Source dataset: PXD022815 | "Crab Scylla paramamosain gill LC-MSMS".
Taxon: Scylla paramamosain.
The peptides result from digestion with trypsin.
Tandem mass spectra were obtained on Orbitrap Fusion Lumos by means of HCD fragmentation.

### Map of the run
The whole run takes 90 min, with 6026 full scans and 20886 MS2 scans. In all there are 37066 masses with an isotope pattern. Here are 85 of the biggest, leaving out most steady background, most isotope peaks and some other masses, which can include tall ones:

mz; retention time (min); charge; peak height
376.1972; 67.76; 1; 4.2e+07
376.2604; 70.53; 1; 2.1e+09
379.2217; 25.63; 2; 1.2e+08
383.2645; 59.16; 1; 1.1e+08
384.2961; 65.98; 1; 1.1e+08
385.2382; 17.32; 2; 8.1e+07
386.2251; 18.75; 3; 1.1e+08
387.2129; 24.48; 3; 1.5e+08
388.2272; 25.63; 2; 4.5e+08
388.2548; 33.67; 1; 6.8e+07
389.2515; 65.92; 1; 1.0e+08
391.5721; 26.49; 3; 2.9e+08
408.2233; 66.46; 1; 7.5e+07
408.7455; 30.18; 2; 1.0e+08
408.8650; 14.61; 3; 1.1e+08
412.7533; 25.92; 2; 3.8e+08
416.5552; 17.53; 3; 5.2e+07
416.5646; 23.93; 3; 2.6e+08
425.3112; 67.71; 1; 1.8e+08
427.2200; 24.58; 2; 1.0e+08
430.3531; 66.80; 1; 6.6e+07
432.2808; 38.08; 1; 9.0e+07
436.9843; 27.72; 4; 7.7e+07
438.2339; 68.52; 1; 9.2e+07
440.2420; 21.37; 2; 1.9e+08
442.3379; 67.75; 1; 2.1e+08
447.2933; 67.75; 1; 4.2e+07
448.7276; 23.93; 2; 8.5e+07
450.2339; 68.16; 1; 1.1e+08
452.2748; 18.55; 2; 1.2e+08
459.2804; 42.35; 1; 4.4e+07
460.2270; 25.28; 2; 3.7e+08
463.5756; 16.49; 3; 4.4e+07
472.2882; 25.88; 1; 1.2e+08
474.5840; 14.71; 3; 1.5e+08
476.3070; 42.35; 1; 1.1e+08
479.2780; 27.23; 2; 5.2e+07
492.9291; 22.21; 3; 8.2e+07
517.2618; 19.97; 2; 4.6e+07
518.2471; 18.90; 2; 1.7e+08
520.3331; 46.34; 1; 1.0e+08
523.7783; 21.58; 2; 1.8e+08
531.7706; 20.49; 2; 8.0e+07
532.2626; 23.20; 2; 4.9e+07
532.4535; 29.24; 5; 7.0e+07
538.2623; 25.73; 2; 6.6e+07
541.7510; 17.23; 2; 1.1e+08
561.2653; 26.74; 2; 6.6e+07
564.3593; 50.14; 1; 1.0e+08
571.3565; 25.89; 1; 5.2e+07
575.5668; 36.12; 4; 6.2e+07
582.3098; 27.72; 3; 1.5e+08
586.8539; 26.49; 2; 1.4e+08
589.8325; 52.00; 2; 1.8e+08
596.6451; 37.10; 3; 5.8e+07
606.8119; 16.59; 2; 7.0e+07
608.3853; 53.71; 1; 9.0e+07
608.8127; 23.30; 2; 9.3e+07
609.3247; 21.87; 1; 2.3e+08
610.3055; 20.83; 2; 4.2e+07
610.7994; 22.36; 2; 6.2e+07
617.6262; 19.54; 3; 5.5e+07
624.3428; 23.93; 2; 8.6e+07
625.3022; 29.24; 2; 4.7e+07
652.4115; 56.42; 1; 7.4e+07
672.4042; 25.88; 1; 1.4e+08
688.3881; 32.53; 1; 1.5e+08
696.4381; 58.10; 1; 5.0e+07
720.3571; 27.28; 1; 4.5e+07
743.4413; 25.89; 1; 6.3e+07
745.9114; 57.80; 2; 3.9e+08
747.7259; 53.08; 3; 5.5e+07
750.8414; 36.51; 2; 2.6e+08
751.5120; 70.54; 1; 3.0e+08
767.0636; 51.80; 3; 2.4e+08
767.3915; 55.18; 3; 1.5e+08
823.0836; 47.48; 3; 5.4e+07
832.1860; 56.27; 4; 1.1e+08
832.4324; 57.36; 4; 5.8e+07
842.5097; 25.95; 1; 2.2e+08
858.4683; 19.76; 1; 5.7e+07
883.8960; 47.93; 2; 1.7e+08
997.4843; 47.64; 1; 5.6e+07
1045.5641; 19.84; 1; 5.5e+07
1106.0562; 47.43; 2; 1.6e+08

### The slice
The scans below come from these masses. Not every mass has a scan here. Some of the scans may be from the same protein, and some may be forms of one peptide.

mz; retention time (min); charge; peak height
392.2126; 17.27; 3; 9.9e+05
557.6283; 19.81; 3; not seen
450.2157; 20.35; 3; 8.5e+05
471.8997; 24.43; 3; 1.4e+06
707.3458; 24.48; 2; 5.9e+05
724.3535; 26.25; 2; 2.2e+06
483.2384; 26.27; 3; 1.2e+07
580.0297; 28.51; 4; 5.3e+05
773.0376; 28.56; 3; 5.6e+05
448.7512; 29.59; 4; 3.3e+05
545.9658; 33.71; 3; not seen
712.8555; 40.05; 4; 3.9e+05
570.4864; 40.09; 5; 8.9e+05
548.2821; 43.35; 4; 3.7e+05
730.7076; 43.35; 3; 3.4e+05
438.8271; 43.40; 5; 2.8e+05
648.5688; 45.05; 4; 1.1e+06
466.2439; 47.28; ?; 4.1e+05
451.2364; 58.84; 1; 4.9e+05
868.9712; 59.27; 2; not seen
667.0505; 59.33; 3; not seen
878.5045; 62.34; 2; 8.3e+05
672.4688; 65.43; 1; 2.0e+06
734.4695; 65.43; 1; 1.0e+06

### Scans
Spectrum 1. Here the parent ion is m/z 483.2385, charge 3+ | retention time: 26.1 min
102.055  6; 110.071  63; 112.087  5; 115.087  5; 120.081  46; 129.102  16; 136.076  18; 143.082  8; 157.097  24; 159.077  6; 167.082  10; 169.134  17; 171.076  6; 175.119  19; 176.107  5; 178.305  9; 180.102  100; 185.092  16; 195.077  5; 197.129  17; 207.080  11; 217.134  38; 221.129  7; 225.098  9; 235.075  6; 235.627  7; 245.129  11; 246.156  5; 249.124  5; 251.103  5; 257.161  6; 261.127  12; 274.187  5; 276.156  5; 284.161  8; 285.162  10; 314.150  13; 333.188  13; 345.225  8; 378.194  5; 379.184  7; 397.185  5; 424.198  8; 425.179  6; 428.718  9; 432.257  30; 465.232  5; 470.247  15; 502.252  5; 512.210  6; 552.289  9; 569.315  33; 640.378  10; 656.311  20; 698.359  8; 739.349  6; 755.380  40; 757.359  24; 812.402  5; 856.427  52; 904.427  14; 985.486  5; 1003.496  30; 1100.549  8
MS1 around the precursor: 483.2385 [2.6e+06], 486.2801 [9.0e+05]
Peptide call: LM[Oxidation]SPFTGEHSARV
Probability correct: 98%
Close rivals: none
From: Discoidal lipoprotein and beta-glucan binding protein (A0A7T1ND56)
Ions assigned: 110.07 -> H immonium | 856.43 -> y(8)+ | 120.08 -> F immonium | 755.38 -> y(7)+ | 217.13 -> PF-CO internal | 569.32 -> y(5)+ | 432.26 -> y(4)+ | 1003.50 -> y(9)+ | 157.10 -> SP-CO internal | 197.13 -> b(2)-CH4SO+ | 185.09 -> SP internal | 261.13 -> b(2)+ | 245.13 -> PF internal | 207.08 -> M[Oxidation]S-CO internal | 167.08 -> SP-H2O internal | 285.16 -> y(5)++ | 225.10 -> HS internal | 428.72 -> y(8)++ | 552.29 -> y(5)-NH3+ | 284.16 -> b(3)-CH4SO+ | 345.23 -> y(3)+ | 1100.55 -> y(10)+ | 698.36 -> y(6)+ | 221.13 -> FT-CO internal | 235.08 -> M[Oxidation]S internal | 102.06 -> E immonium | 425.18 -> TGEH internal | 159.08 -> TG internal | 257.16 -> y(2)-NH3+ | 378.19 -> y(7)++ | 274.19 -> y(2)+ | 502.25 -> y(9)++ | 249.12 -> FT internal | 276.16 -> y(5)-H2O++ | 985.49 -> y(9)-H2O+ | 112.09 -> R-NH3 immonium

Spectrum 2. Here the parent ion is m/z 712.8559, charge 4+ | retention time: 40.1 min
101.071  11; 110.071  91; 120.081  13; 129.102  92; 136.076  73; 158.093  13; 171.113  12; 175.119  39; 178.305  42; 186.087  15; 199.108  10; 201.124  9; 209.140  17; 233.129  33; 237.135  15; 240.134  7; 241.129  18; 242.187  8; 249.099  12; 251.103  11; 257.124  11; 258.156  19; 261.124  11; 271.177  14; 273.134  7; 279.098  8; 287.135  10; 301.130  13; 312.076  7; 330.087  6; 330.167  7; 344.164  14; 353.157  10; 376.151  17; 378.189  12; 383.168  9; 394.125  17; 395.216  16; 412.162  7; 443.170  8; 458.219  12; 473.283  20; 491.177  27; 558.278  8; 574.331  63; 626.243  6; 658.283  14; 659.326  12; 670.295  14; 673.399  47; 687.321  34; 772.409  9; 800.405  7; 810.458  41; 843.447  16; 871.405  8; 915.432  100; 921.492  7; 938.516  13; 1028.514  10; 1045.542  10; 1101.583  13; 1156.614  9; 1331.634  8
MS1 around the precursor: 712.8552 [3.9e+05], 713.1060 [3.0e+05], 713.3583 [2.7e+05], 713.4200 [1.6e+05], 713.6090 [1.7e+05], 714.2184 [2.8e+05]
Peptide call: TRHYELDLKTPYDDYQHVTGQLR
Probability correct: 99%
Close rivals: none
From: Discoidal lipoprotein and beta-glucan binding protein (A0A7T1ND56)
Ions assigned: 915.43 -> b(7)+ | 110.07 -> H immonium | 136.08 -> Y immonium | 574.33 -> y(5)+ | 673.40 -> y(6)+ | 810.46 -> y(7)+ | 175.12 -> y(1)+ | 687.32 -> b(5)+ | 233.13 -> PY-CO internal | 491.18 -> PYDD internal | 473.28 -> y(4)+ | 258.16 -> b(2)+ | 241.13 -> b(2)-NH3+ | 376.15 -> PYD internal | 209.14 -> HV-CO internal | 394.13 -> YDD internal | 395.22 -> b(3)+ | 237.14 -> HV internal | 186.09 -> GQ internal | 271.18 -> y(2)-NH3+ | 670.30 -> b(5)-NH3+ | 344.16 -> b(5)++ | 938.52 -> y(8)+ | 158.09 -> y(1)-NH3+ | 1101.58 -> y(9)+ | 301.13 -> HY internal | 659.33 -> a(5)+ | 171.11 -> TP-CO internal | 378.19 -> b(3)-NH3+ | 458.22 -> b(7)++ | 251.10 -> YD-CO internal | 261.12 -> PY internal | 101.07 -> Q immonium | 1028.51 -> b(8)+ | 287.14 -> TGQ internal | 199.11 -> TP internal | 1156.61 -> b(9)+ | 201.12 -> VT internal | 772.41 -> a(6)+ | 279.10 -> YD internal | 1331.63 -> y(11)+ | 242.19 -> LK internal | 558.28 -> b(4)+ | 921.49 -> y(8)-NH3+ | 273.13 -> HY-CO internal | 800.41 -> b(6)+

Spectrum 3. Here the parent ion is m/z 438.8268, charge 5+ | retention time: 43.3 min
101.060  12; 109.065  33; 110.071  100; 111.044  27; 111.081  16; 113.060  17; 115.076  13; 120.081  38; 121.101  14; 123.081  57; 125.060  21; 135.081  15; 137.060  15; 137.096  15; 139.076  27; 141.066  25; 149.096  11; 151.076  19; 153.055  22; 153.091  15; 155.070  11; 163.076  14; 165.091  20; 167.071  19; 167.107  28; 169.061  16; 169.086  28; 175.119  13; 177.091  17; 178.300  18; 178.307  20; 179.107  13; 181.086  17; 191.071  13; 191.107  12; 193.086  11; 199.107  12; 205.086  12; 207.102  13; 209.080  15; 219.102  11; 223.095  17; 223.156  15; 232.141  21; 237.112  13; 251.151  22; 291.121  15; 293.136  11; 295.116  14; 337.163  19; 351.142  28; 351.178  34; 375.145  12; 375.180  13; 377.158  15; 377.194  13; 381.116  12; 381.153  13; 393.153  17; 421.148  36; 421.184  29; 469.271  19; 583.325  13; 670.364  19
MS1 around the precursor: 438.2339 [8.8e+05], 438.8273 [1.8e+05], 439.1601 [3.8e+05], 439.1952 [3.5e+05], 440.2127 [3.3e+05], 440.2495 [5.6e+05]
Peptide call: ANPETDFLHLDIHGRLEGR
Probability correct: 60%
Close rivals: another sequence or form 40%
From: Discoidal lipoprotein and beta-glucan binding protein (A0A7T1ND56), if the peptide is right
Ions assigned: 110.07 -> H immonium | 120.08 -> F immonium | 232.14 -> y(2)+ | 670.36 -> y(6)-NH3+ | 469.27 -> y(8)++ | 169.06 -> b(2)-NH3+ | 583.33 -> y(10)++ | 175.12 -> y(1)+

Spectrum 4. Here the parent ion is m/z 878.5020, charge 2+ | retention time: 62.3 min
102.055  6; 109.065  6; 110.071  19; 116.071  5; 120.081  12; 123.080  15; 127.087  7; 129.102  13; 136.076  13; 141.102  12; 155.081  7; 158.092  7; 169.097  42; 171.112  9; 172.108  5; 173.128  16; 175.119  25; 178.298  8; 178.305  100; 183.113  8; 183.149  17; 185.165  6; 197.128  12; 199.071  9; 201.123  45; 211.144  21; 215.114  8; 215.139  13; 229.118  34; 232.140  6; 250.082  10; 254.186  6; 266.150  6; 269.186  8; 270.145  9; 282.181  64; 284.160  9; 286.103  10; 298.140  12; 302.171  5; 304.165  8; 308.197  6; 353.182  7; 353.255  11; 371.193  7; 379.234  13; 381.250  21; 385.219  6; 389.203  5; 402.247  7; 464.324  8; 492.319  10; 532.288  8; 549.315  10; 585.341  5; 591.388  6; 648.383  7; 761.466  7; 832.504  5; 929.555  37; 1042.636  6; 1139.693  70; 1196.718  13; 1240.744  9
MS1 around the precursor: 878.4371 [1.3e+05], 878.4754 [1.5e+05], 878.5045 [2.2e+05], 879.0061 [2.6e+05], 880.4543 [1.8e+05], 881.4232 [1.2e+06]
Peptide call: VESSLTPLPALVFGLGR
Probability correct: 99%
Close rivals: none
From: Discoidal lipoprotein and beta-glucan binding protein (A0A7T1ND56)
Ions assigned: 1139.69 -> y(11)+ | 282.18 -> LPA internal | 201.12 -> a(2)+ | 929.56 -> y(9)+ | 229.12 -> b(2)+ | 175.12 -> y(1)+ | 381.25 -> PALV internal | 379.23 -> PLPA internal | 120.08 -> F immonium | 298.14 -> b(3)-H2O+ | 492.32 -> PLPAL internal | 549.32 -> y(5)+ | 284.16 -> SLT-H2O internal | 1240.74 -> y(12)+ | 532.29 -> y(5)-NH3+ | 304.17 -> VFG internal | 215.11 -> y(2)-NH3+ | 761.47 -> y(7)+ | 648.38 -> y(6)+ | 158.09 -> y(1)-NH3+ | 402.25 -> y(4)+ | 232.14 -> y(2)+ | 385.22 -> y(4)-NH3+ | 102.06 -> E immonium | 308.20 -> PLP internal | 1042.64 -> y(10)+ | 591.39 -> PLPALV internal | 832.50 -> y(8)+ | 389.20 -> SSLT internal | 585.34 -> PALVFG internal | 302.17 -> SLT internal

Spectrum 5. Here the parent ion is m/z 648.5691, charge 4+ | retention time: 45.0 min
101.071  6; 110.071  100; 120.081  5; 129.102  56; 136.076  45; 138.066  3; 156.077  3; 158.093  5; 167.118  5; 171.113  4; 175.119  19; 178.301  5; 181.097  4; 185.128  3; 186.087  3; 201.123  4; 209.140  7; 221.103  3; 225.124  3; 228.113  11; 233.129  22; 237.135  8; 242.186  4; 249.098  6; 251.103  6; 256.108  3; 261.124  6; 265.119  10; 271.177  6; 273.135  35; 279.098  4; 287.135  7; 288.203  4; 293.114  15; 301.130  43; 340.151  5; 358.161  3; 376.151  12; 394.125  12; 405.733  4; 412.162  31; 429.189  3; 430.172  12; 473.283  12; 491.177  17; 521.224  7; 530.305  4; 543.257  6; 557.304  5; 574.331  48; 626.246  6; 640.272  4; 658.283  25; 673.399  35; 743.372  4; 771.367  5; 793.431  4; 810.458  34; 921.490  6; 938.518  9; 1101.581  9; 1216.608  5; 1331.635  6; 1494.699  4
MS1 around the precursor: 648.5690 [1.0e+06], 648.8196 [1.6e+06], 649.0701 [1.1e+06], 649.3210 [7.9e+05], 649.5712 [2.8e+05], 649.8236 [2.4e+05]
Relative to scan 2, this peptide measures about 257.15 Da lighter. The peaks in common include scan 2's y(1)+, y(4)+, y(5)+, y(6)+, y(7)+, y(8)+, y(9)+ and y(11)+. Shifted by that mass: scan 2's b(4)+ to 301.13 (b(2)+ here), b(5)+ to 430.17 (b(3)+ here), b(6)+ to 543.26 (b(4)+ here), b(7)+ to 658.28 (b(5)+ here), b(8)+ to 771.37 (b(6)+ here).
Peptide call: HYELDLKTPYDDYQHVTGQLR
Probability correct: 99%
Close rivals: none
From: Discoidal lipoprotein and beta-glucan binding protein (A0A7T1ND56)
Ions assigned: 110.07 -> H immonium | 574.33 -> y(5)+ | 136.08 -> Y immonium | 301.13 -> b(2)+ | 273.14 -> a(2)+ | 673.40 -> y(6)+ | 810.46 -> y(7)+ | 412.16 -> b(3)-H2O+ | 658.28 -> b(5)+ | 233.13 -> PY-CO internal | 175.12 -> y(1)+ | 491.18 -> PYDD internal | 293.11 -> YE internal | 394.13 -> YDD internal | 473.28 -> y(4)+ | 430.17 -> b(3)+ | 376.15 -> PYD internal | 265.12 -> YE-CO internal | 938.52 -> y(8)+ | 1101.58 -> y(9)+ | 237.14 -> HV internal | 209.14 -> HV-CO internal | 287.14 -> TGQ internal | 521.22 -> YELD internal | 261.12 -> PY internal | 271.18 -> y(2)-NH3+ | 543.26 -> b(4)+ | 1331.64 -> y(11)+ | 921.49 -> y(8)-NH3+ | 251.10 -> YD-CO internal | 101.07 -> Q immonium | 771.37 -> b(6)+ | 1216.61 -> y(10)+ | 158.09 -> y(1)-NH3+ | 340.15 -> ELD-H2O internal | 557.30 -> y(5)-NH3+ | 288.20 -> y(2)+ | 793.43 -> y(7)-NH3+ | 743.37 -> a(6)+ | 201.12 -> VT internal | 279.10 -> YD internal | 1494.70 -> y(12)+ | 640.27 -> b(5)-H2O+ | 242.19 -> LK internal | 405.73 -> y(7)++ | 186.09 -> GQ internal | 429.19 -> YQH internal | 358.16 -> ELD internal

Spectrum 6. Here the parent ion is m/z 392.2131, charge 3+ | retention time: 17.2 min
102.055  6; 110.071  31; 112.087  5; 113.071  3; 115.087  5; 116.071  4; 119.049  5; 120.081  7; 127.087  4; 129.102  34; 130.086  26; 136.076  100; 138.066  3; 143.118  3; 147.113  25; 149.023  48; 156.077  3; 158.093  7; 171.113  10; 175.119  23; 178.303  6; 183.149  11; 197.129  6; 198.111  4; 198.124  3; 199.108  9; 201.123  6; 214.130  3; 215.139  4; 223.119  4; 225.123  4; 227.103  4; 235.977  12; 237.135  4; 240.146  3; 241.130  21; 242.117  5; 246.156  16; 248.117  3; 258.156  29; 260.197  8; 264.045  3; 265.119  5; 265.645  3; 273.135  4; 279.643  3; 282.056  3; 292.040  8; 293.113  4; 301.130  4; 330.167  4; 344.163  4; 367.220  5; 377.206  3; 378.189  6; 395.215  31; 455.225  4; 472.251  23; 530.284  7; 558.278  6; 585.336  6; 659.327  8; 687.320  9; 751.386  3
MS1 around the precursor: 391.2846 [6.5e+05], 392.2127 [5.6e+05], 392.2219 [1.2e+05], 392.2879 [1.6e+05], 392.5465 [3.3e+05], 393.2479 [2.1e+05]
Relative to scan 2, this peptide measures about 1673.78 Da lighter. Shared peaks include scan 2's b(2)+, b(3)+, b(4)+, b(5)+ and b(5)++.
Peptide call: TRHYELDLK
Probability correct: 99%
Close rivals: none
From: Discoidal lipoprotein and beta-glucan binding protein (A0A7T1ND56)
Ions assigned: 136.08 -> Y immonium | 129.10 -> y(1)-H2O+ | 110.07 -> H immonium | 395.22 -> b(3)+ | 258.16 -> b(2)+ | 130.09 -> y(1)-NH3+ | 147.11 -> y(1)+ | 241.13 -> b(2)-NH3+ | 687.32 -> b(5)+ | 260.20 -> y(2)+ | 659.33 -> a(5)+ | 530.28 -> a(4)+ | 558.28 -> b(4)+ | 102.06 -> E immonium | 378.19 -> b(3)-NH3+ | 265.12 -> YE-CO internal | 112.09 -> R-NH3 immonium | 367.22 -> a(3)+ | 301.13 -> HY internal | 198.11 -> b(3)++ | 273.14 -> HY-CO internal | 293.11 -> YE internal | 344.16 -> b(5)++ | 279.64 -> b(4)++ | 240.15 -> b(2)-H2O+ | 377.21 -> b(3)-H2O+

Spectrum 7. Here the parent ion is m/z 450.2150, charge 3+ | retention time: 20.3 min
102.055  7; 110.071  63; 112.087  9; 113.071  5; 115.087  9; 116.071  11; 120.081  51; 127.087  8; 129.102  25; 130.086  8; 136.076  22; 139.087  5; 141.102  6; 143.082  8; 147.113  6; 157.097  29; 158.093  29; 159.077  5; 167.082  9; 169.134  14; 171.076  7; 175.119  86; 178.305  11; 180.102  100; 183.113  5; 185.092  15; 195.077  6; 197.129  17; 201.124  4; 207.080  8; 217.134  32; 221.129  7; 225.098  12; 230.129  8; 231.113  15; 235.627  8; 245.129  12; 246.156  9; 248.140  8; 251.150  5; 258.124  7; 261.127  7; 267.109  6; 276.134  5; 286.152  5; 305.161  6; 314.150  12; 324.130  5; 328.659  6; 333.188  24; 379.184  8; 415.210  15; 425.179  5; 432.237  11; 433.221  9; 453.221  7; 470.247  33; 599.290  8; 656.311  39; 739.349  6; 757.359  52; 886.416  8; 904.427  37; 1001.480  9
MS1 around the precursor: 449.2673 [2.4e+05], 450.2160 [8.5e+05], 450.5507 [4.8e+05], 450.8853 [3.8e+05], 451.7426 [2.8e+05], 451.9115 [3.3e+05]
Compared with scan 1, the neutral mass is about 99.07 Da lighter. Recurring here: that scan's b(2)+. Moved by the same mass, divided by the ion's charge: that scan's y(2)+ to 175.12 (y(1)+ here), y(3)+ to 246.16 (y(2)+ here), y(4)+ to 333.19 (y(3)+ here), y(5)+ to 470.25 (y(4)+ here), y(5)++ to 235.63 (y(4)++ here).
Peptide call: LM[Oxidation]SPFTGEHSAR
Probability correct: 99%
Close rivals: none
From: Discoidal lipoprotein and beta-glucan binding protein (A0A7T1ND56)
Ions assigned: 175.12 -> y(1)+ | 110.07 -> H immonium | 757.36 -> y(7)+ | 120.08 -> F immonium | 656.31 -> y(6)+ | 904.43 -> y(8)+ | 470.25 -> y(4)+ | 217.13 -> PF-CO internal | 157.10 -> SP-CO internal | 158.09 -> y(1)-NH3+ | 333.19 -> y(3)+ | 197.13 -> b(2)-CH4SO+ | 185.09 -> SP internal | 225.10 -> HS internal | 245.13 -> PF internal | 112.09 -> R-NH3 immonium | 246.16 -> y(2)+ | 1001.48 -> y(9)+ | 167.08 -> SP-H2O internal | 235.63 -> y(4)++ | 379.18 -> y(7)++ | 886.42 -> y(8)-H2O+ | 599.29 -> y(5)+ | 453.22 -> y(4)-NH3+ | 261.13 -> b(2)+ | 102.06 -> E immonium | 267.11 -> EH internal | 739.35 -> y(7)-H2O+ | 328.66 -> y(6)++ | 425.18 -> TGEH internal | 159.08 -> TG internal | 324.13 -> GEH internal

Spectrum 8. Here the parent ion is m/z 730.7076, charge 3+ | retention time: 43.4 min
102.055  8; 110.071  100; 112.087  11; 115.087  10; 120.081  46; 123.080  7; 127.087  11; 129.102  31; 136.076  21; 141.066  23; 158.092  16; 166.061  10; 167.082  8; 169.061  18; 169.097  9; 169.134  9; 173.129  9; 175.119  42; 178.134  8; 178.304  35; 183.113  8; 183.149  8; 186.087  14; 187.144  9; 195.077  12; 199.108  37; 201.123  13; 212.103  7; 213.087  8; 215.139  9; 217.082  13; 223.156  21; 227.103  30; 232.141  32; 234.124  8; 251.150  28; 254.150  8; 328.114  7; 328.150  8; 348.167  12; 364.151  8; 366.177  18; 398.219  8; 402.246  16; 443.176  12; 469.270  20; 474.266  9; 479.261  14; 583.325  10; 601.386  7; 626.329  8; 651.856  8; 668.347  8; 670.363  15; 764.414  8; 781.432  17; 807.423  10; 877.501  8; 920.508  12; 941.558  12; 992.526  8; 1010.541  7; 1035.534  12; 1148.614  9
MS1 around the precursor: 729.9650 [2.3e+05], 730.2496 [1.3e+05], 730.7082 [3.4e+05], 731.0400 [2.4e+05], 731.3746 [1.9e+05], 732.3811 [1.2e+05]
Peptide call: ANPETDFLHLDIHGRLEGR
Probability correct: 90%
Close rivals: none
From: Discoidal lipoprotein and beta-glucan binding protein (A0A7T1ND56)
Ions assigned: 110.07 -> H immonium | 120.08 -> F immonium | 175.12 -> y(1)+ | 232.14 -> y(2)+ | 469.27 -> y(8)++ | 366.18 -> HLD internal | 169.06 -> b(2)-NH3+ | 158.09 -> a(2)+ | 670.36 -> y(6)-NH3+ | 479.26 -> LHLD internal | 186.09 -> b(2)+ | 920.51 -> y(8)-NH3+ | 443.18 -> PETD internal | 1035.53 -> y(9)-NH3+ | 112.09 -> R-NH3 immonium | 583.33 -> y(10)++ | 807.42 -> y(7)-NH3+ | 1148.61 -> y(10)-NH3+ | 474.27 -> y(4)+ | 328.15 -> PET internal | 102.06 -> E immonium | 398.22 -> FLH internal | 651.86 -> y(11)++ | 364.15 -> TDF internal

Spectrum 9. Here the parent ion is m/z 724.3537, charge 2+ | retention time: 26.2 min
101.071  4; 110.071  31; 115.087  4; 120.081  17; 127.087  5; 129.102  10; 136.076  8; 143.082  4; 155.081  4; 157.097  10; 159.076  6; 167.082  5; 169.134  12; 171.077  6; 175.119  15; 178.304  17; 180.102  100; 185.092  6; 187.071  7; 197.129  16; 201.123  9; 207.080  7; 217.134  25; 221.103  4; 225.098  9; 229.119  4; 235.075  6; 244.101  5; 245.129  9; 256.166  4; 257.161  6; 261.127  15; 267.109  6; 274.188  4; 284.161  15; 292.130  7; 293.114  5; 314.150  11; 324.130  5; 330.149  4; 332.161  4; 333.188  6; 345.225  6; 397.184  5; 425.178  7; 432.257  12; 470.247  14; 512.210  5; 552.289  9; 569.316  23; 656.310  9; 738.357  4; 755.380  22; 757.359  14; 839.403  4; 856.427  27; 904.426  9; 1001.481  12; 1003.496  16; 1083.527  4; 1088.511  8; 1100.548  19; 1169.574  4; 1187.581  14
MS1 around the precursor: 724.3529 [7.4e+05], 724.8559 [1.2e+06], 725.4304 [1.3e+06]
Same neutral mass as scan 1, in a different charge state and at about the same time. Recurring here: scan 1's y(2)+, y(3)+, y(4)+, y(5)+, y(7)+, y(8)+, y(9)+ and y(10)+.
Peptide call: LM[Oxidation]SPFTGEHSARV
Probability correct: 99%
Close rivals: none
From: Discoidal lipoprotein and beta-glucan binding protein (A0A7T1ND56)
Ions assigned: 110.07 -> H immonium | 856.43 -> y(8)+ | 569.32 -> y(5)+ | 755.38 -> y(7)+ | 1100.55 -> y(10)+ | 120.08 -> F immonium | 197.13 -> b(2)-CH4SO+ | 1003.50 -> y(9)+ | 261.13 -> b(2)+ | 284.16 -> b(3)-CH4SO+ | 1187.58 -> y(11)+ | 432.26 -> y(4)+ | 314.15 -> SPF-H2O internal | 552.29 -> y(5)-NH3+ | 425.18 -> TGEH internal | 345.23 -> y(3)+ | 257.16 -> y(2)-NH3+ | 324.13 -> GEH internal | 274.19 -> y(2)+ | 332.16 -> SPF internal | 330.15 -> b(3)-H2O+ | 839.40 -> y(8)-NH3+ | 1169.57 -> y(11)-H2O+ | 738.36 -> y(7)-NH3+ | 1083.53 -> y(10)-NH3+

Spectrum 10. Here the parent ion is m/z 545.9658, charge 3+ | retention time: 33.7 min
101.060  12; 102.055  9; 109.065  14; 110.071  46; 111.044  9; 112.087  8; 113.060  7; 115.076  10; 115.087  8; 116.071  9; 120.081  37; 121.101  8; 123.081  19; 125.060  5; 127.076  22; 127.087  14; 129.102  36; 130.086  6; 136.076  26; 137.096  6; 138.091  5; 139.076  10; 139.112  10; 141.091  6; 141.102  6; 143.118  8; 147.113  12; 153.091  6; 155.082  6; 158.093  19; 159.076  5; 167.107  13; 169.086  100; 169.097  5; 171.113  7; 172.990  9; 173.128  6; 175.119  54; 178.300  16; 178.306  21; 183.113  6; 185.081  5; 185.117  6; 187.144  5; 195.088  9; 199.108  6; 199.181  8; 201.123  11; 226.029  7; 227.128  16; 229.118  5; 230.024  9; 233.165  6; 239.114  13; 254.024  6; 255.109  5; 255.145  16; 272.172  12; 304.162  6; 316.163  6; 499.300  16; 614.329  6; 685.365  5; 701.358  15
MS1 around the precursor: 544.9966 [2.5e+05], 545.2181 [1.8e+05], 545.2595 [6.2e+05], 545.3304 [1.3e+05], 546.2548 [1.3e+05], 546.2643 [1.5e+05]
Peptide call: THKINIDISDLNPR
Probability correct: 90%
Close rivals: none
From: Discoidal lipoprotein and beta-glucan binding protein (A0A7T1ND56)
Ions assigned: 175.12 -> y(1)+ | 110.07 -> H immonium | 158.09 -> y(1)-NH3+ | 499.30 -> y(4)+ | 255.15 -> y(2)-NH3+ | 701.36 -> y(6)+ | 239.11 -> b(2)+ | 272.17 -> y(2)+ | 112.09 -> R-NH3 immonium | 614.33 -> y(5)+

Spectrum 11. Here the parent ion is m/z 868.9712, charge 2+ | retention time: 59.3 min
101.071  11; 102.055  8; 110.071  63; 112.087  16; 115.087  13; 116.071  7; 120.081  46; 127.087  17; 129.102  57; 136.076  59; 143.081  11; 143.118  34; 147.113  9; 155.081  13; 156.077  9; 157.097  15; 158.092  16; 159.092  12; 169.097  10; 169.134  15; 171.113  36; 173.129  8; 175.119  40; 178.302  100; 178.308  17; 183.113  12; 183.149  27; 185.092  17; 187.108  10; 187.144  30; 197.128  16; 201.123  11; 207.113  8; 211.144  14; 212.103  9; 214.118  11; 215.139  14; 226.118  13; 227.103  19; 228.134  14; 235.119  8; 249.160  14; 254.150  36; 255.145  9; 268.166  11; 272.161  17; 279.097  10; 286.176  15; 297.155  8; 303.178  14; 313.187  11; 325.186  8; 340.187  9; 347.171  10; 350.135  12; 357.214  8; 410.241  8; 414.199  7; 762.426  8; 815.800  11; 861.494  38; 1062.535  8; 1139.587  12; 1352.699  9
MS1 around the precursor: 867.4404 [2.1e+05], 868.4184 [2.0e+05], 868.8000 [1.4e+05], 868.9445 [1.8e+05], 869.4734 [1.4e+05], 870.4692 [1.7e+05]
Peptide call: AVTIAAAYDVQAFIAGR
Probability correct: 99%
Close rivals: none
From: Discoidal lipoprotein and beta-glucan binding protein (A0A7T1ND56)
Ions assigned: 136.08 -> Y immonium | 120.08 -> F immonium | 175.12 -> y(1)+ | 861.49 -> y(8)+ | 254.15 -> b(3)-H2O+ | 171.11 -> b(2)+ | 143.12 -> a(2)+ | 272.16 -> b(3)+ | 158.09 -> y(1)-NH3+ | 112.09 -> R-NH3 immonium | 286.18 -> TIA internal | 303.18 -> y(3)+ | 350.14 -> AYD internal | 1139.59 -> y(10)+ | 214.12 -> AAA internal | 101.07 -> Q immonium | 268.17 -> TIA-H2O internal | 347.17 -> QAF internal | 1352.70 -> y(13)+ | 762.43 -> y(7)+ | 357.21 -> TIAA internal | 414.20 -> DVQA internal

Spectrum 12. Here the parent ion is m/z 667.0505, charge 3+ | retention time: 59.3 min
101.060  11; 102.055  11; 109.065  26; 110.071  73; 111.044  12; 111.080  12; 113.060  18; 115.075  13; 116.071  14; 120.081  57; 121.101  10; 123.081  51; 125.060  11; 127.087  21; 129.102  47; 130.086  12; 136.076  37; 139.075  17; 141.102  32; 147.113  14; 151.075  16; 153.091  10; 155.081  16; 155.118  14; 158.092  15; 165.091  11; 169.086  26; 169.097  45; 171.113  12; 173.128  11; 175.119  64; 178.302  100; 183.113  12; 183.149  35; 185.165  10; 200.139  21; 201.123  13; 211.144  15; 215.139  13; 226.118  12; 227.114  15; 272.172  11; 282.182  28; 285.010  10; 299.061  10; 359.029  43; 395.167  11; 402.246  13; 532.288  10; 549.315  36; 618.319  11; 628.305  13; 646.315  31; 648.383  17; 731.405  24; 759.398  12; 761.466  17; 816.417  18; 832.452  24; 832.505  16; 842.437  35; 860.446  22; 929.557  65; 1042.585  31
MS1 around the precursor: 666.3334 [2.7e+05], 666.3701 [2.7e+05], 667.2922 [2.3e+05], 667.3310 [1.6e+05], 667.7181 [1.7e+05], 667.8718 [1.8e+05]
Compared with scan 4, this peptide measures about 243.14 Da heavier. The peaks in common include scan 4's y(1)+, y(4)+, y(5)+, y(6)+, y(7)+, y(8)+ and y(9)+.
Peptide call: SRVESSLTPLPALVFGLGR
Probability correct: 99%
Close rivals: none
From: Discoidal lipoprotein and beta-glucan binding protein (A0A7T1ND56)
Ions assigned: 929.56 -> y(9)+ | 175.12 -> y(1)+ | 120.08 -> F immonium | 549.32 -> y(5)+ | 842.44 -> b(8)-H2O+ | 646.32 -> b(6)+ | 282.18 -> LPA internal | 731.41 -> a(7)+ | 832.45 -> a(8)+ | 860.45 -> b(8)+ | 648.38 -> y(6)+ | 761.47 -> y(7)+ | 832.51 -> y(8)+ | 227.11 -> b(2)-NH3+ | 158.09 -> y(1)-NH3+ | 628.31 -> b(6)-H2O+ | 402.25 -> y(4)+ | 759.40 -> b(7)+ | 618.32 -> a(6)+ | 102.06 -> E immonium | 532.29 -> y(5)-NH3+

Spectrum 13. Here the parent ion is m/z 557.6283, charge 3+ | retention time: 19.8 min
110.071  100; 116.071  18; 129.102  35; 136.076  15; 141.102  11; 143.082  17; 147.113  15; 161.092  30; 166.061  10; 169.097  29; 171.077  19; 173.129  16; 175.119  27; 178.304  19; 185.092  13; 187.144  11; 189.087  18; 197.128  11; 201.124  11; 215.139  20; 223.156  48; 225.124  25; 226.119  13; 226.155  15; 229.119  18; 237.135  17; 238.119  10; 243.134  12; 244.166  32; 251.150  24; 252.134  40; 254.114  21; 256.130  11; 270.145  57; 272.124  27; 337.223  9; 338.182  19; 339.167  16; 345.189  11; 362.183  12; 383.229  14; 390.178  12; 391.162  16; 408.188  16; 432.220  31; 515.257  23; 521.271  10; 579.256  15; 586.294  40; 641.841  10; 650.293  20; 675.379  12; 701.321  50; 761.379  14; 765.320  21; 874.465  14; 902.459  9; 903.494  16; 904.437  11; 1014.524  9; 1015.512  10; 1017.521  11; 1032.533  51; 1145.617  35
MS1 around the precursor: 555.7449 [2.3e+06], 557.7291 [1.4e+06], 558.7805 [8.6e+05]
Peptide call: TSTVHIELDRTSSPK
Probability correct: 99%
Close rivals: none
From: Discoidal lipoprotein and beta-glucan binding protein (A0A7T1ND56)
Ions assigned: 110.07 -> H immonium | 1032.53 -> y(9)+ | 129.10 -> y(1)-H2O+ | 1145.62 -> y(10)+ | 244.17 -> y(2)+ | 432.22 -> RTSS internal | 161.09 -> a(2)+ | 272.12 -> b(3)-H2O+ | 338.18 -> TVH internal | 171.08 -> b(2)-H2O+ | 189.09 -> b(2)+ | 903.49 -> y(8)+ | 147.11 -> y(1)+ | 226.16 -> y(2)-H2O+ | 675.38 -> y(6)+ | 345.19 -> RTS internal | 1015.51 -> y(9)-NH3+ | 641.84 -> y(11)++ | 1014.52 -> y(9)-H2O+

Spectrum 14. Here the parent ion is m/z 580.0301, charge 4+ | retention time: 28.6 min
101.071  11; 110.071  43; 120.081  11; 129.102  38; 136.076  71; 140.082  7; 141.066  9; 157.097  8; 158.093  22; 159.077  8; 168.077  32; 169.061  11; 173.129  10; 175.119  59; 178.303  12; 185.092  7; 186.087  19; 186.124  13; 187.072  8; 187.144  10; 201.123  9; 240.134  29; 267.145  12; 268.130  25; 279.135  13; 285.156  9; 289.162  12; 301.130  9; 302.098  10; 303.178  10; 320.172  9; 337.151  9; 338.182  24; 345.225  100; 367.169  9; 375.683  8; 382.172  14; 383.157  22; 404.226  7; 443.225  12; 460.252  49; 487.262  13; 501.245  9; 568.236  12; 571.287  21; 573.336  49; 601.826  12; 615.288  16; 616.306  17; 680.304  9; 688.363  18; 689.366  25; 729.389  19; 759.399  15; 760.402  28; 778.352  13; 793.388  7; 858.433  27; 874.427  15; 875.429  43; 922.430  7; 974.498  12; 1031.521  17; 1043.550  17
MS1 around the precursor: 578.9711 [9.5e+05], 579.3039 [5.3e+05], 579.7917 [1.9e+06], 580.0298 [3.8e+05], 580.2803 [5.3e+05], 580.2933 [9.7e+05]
Peptide call: SLHYNYALTM[Oxidation]GKEIEM[Oxidation]TQR
Probability correct: 99%
Close rivals: none
From: Discoidal lipoprotein and beta-glucan binding protein (A0A7T1ND56)
Ions assigned: 136.08 -> Y immonium | 175.12 -> y(1)+ | 110.07 -> H immonium | 858.43 -> y(7)-CH4SO+ | 338.18 -> b(3)+ | 158.09 -> y(1)-NH3+ | 729.39 -> y(6)-CH4SO+ | 1043.55 -> y(9)-CH4SO+ | 616.31 -> y(5)-CH4SO+ | 615.29 -> b(5)+ | 487.26 -> y(4)-CH4SO+ | 778.35 -> b(6)+ | 101.07 -> Q immonium | 303.18 -> y(2)+ | 173.13 -> a(2)+ | 320.17 -> b(3)-H2O+ | 501.25 -> b(4)+ | 201.12 -> b(2)+ | 680.30 -> y(5)+ | 404.23 -> y(3)+ | 922.43 -> y(7)+ | 793.39 -> y(6)+

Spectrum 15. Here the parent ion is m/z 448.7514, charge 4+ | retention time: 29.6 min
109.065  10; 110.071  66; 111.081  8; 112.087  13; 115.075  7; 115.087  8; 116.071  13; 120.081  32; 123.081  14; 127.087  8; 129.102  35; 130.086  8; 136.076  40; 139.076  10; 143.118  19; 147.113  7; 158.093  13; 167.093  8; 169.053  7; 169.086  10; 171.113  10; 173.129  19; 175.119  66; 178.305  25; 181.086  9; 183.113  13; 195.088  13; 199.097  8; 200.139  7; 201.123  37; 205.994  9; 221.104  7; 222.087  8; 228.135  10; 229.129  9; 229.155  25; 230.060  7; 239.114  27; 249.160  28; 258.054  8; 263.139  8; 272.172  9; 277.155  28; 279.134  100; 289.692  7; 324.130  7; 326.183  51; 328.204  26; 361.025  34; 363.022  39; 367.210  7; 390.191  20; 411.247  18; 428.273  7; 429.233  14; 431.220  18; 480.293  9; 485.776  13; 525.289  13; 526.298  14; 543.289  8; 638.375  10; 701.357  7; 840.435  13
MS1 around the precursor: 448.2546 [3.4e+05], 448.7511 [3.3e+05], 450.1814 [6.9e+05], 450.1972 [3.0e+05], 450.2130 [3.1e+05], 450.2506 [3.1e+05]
Relative to scan 10, the neutral mass is about 156.10 Da heavier. Recurring here: scan 10's b(2)+ and y(1)+. Moved by the same mass: that scan's y(2)+ to 428.27 (y(3)+ here).
Peptide call: THKINIDISDLNPRR
Probability correct: 99%
Close rivals: none
From: Discoidal lipoprotein and beta-glucan binding protein (A0A7T1ND56)
Ions assigned: 175.12 -> y(1)+ | 110.07 -> H immonium | 239.11 -> b(2)+ | 328.20 -> y(5)++ | 411.25 -> y(3)-NH3+ | 429.23 -> y(7)++ | 485.78 -> y(8)++ | 525.29 -> y(4)-NH3+ | 112.09 -> R-NH3 immonium | 840.44 -> y(7)-NH3+ | 158.09 -> y(1)-NH3+ | 638.38 -> y(5)-NH3+ | 480.29 -> b(4)+ | 543.29 -> y(9)++ | 367.21 -> b(3)+ | 221.10 -> b(2)-H2O+ | 428.27 -> y(3)+

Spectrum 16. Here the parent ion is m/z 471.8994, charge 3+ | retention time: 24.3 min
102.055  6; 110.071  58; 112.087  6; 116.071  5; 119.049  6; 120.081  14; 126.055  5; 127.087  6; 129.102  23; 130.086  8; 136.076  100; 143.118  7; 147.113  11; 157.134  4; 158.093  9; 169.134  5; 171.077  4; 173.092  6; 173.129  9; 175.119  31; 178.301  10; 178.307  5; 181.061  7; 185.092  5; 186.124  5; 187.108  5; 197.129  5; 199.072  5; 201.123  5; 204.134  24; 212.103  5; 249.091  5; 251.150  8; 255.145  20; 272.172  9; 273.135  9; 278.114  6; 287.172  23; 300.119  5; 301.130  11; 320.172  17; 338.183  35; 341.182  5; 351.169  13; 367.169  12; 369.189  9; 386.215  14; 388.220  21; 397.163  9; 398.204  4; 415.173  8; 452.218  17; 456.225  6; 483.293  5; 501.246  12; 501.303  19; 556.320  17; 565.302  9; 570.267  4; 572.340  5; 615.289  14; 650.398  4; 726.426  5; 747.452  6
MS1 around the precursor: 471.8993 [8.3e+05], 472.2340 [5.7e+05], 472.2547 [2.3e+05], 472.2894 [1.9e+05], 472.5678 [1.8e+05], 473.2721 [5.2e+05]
Against scan 14, this peptide measures about 903.41 Da lighter. Recurring here: scan 14's b(2)+, b(3)+, b(4)+ and b(5)+.
Peptide call: SLHYNYALTM[Oxidation]GK
Probability correct: 99%
Close rivals: none
From: Discoidal lipoprotein and beta-glucan binding protein (A0A7T1ND56)
Ions assigned: 136.08 -> Y immonium | 110.07 -> H immonium | 338.18 -> b(3)+ | 204.13 -> y(2)+ | 287.17 -> y(3)-CH4SO+ | 129.10 -> y(1)-H2O+ | 388.22 -> y(4)-CH4SO+ | 501.30 -> y(5)-CH4SO+ | 452.22 -> y(4)+ | 320.17 -> b(3)-H2O+ | 615.29 -> b(5)+ | 351.17 -> y(3)+ | 501.25 -> b(4)+ | 147.11 -> y(1)+ | 301.13 -> HY internal | 173.13 -> a(2)+ | 273.14 -> HY-CO internal | 565.30 -> y(5)+ | 415.17 -> HYN internal | 130.09 -> y(1)-NH3+ | 251.15 -> LH internal | 278.11 -> YN internal | 572.34 -> y(6)-CH4SO+ | 249.09 -> TM[Oxidation] internal | 201.12 -> b(2)+ | 186.12 -> y(2)-H2O+ | 187.11 -> y(2)-NH3+

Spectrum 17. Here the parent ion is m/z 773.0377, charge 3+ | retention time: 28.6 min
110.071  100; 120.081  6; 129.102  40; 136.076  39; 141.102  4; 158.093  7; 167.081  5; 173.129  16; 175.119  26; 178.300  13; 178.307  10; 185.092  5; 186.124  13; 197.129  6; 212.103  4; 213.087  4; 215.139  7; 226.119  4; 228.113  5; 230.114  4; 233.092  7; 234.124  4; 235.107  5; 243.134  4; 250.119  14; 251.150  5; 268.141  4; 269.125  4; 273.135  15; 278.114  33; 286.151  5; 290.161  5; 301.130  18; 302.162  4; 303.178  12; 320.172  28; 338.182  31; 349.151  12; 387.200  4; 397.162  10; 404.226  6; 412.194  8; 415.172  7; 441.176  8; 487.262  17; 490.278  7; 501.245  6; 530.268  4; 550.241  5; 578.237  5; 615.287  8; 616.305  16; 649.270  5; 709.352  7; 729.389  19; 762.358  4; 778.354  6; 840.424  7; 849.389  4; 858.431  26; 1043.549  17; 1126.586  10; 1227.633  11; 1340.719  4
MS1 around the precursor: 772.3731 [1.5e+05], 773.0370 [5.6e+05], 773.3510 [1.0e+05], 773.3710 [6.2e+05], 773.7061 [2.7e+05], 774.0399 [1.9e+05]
Same neutral mass as scan 14, in a different charge state and at about the same time. Recurring here: that scan's b(3)+, b(4)+, b(5)+, b(6)+, y(1)+, y(2)+ and y(3)+.
Peptide call: SLHYNYALTM[Oxidation]GKEIEM[Oxidation]TQR
Probability correct: 90%
Close rivals: none
From: Discoidal lipoprotein and beta-glucan binding protein (A0A7T1ND56)
Ions assigned: 110.07 -> H immonium | 136.08 -> Y immonium | 338.18 -> b(3)+ | 320.17 -> b(3)-H2O+ | 175.12 -> y(1)+ | 858.43 -> y(7)-CH4SO+ | 729.39 -> y(6)-CH4SO+ | 1043.55 -> y(9)-CH4SO+ | 487.26 -> y(4)-CH4SO+ | 616.31 -> y(5)-CH4SO+ | 173.13 -> a(2)+ | 349.15 -> NYA internal | 303.18 -> y(2)+ | 441.18 -> YNY internal | 615.29 -> b(5)+ | 158.09 -> y(1)-NH3+ | 415.17 -> HYN internal | 404.23 -> y(3)+ | 501.25 -> b(4)+ | 778.35 -> b(6)+ | 286.15 -> y(2)-NH3+ | 578.24 -> HYNY internal | 387.20 -> y(3)-NH3+ | 849.39 -> b(7)+

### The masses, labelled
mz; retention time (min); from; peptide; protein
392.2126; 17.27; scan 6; TRHYELDLK; Discoidal lipoprotein and beta-glucan binding protein (A0A7T1ND56)
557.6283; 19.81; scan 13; TSTVHIELDRTSSPK; Discoidal lipoprotein and beta-glucan binding protein (A0A7T1ND56)
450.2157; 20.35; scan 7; LM[Oxidation]SPFTGEHSAR; Discoidal lipoprotein and beta-glucan binding protein (A0A7T1ND56)
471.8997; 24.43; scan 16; SLHYNYALTM[Oxidation]GK; Discoidal lipoprotein and beta-glucan binding protein (A0A7T1ND56)
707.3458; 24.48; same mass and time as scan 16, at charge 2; SLHYNYALTM[Oxidation]GK; Discoidal lipoprotein and beta-glucan binding protein (A0A7T1ND56)
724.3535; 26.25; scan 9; LM[Oxidation]SPFTGEHSARV; Discoidal lipoprotein and beta-glucan binding protein (A0A7T1ND56)
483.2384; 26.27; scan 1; LM[Oxidation]SPFTGEHSARV; Discoidal lipoprotein and beta-glucan binding protein (A0A7T1ND56)
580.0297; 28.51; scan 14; SLHYNYALTM[Oxidation]GKEIEM[Oxidation]TQR; Discoidal lipoprotein and beta-glucan binding protein (A0A7T1ND56)
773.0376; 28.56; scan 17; SLHYNYALTM[Oxidation]GKEIEM[Oxidation]TQR; Discoidal lipoprotein and beta-glucan binding protein (A0A7T1ND56)
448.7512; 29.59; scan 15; THKINIDISDLNPRR; Discoidal lipoprotein and beta-glucan binding protein (A0A7T1ND56)
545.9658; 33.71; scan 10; THKINIDISDLNPR; Discoidal lipoprotein and beta-glucan binding protein (A0A7T1ND56)
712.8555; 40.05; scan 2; TRHYELDLKTPYDDYQHVTGQLR; Discoidal lipoprotein and beta-glucan binding protein (A0A7T1ND56)
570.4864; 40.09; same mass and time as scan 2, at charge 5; TRHYELDLKTPYDDYQHVTGQLR; Discoidal lipoprotein and beta-glucan binding protein (A0A7T1ND56)
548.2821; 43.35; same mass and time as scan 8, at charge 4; ANPETDFLHLDIHGRLEGR; Discoidal lipoprotein and beta-glucan binding protein (A0A7T1ND56)
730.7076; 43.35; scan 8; ANPETDFLHLDIHGRLEGR; Discoidal lipoprotein and beta-glucan binding protein (A0A7T1ND56)
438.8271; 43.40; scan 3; ANPETDFLHLDIHGRLEGR (uncertain); Discoidal lipoprotein and beta-glucan binding protein (A0A7T1ND56), if the peptide is right
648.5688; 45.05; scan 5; HYELDLKTPYDDYQHVTGQLR; Discoidal lipoprotein and beta-glucan binding protein (A0A7T1ND56)
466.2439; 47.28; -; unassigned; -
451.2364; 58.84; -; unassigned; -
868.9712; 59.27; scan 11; AVTIAAAYDVQAFIAGR; Discoidal lipoprotein and beta-glucan binding protein (A0A7T1ND56)
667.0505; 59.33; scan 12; SRVESSLTPLPALVFGLGR; Discoidal lipoprotein and beta-glucan binding protein (A0A7T1ND56)
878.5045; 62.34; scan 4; VESSLTPLPALVFGLGR; Discoidal lipoprotein and beta-glucan binding protein (A0A7T1ND56)
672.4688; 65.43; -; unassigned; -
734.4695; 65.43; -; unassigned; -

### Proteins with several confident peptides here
- Scans 1, 2, 4, 5, 6, 7, 8, 9, 10, 11, 12, 13, 14, 15, 16 and 17: 14 peptides of Discoidal lipoprotein and beta-glucan binding protein (A0A7T1ND56). These scans cover residues 3116-3138, 3204-3222, 3237-3255, 3318-3332, 3568-3582, 3872-3888, 3979-3997 and 4085-4097 of its 4831 residues. Scan 3 may belong here too.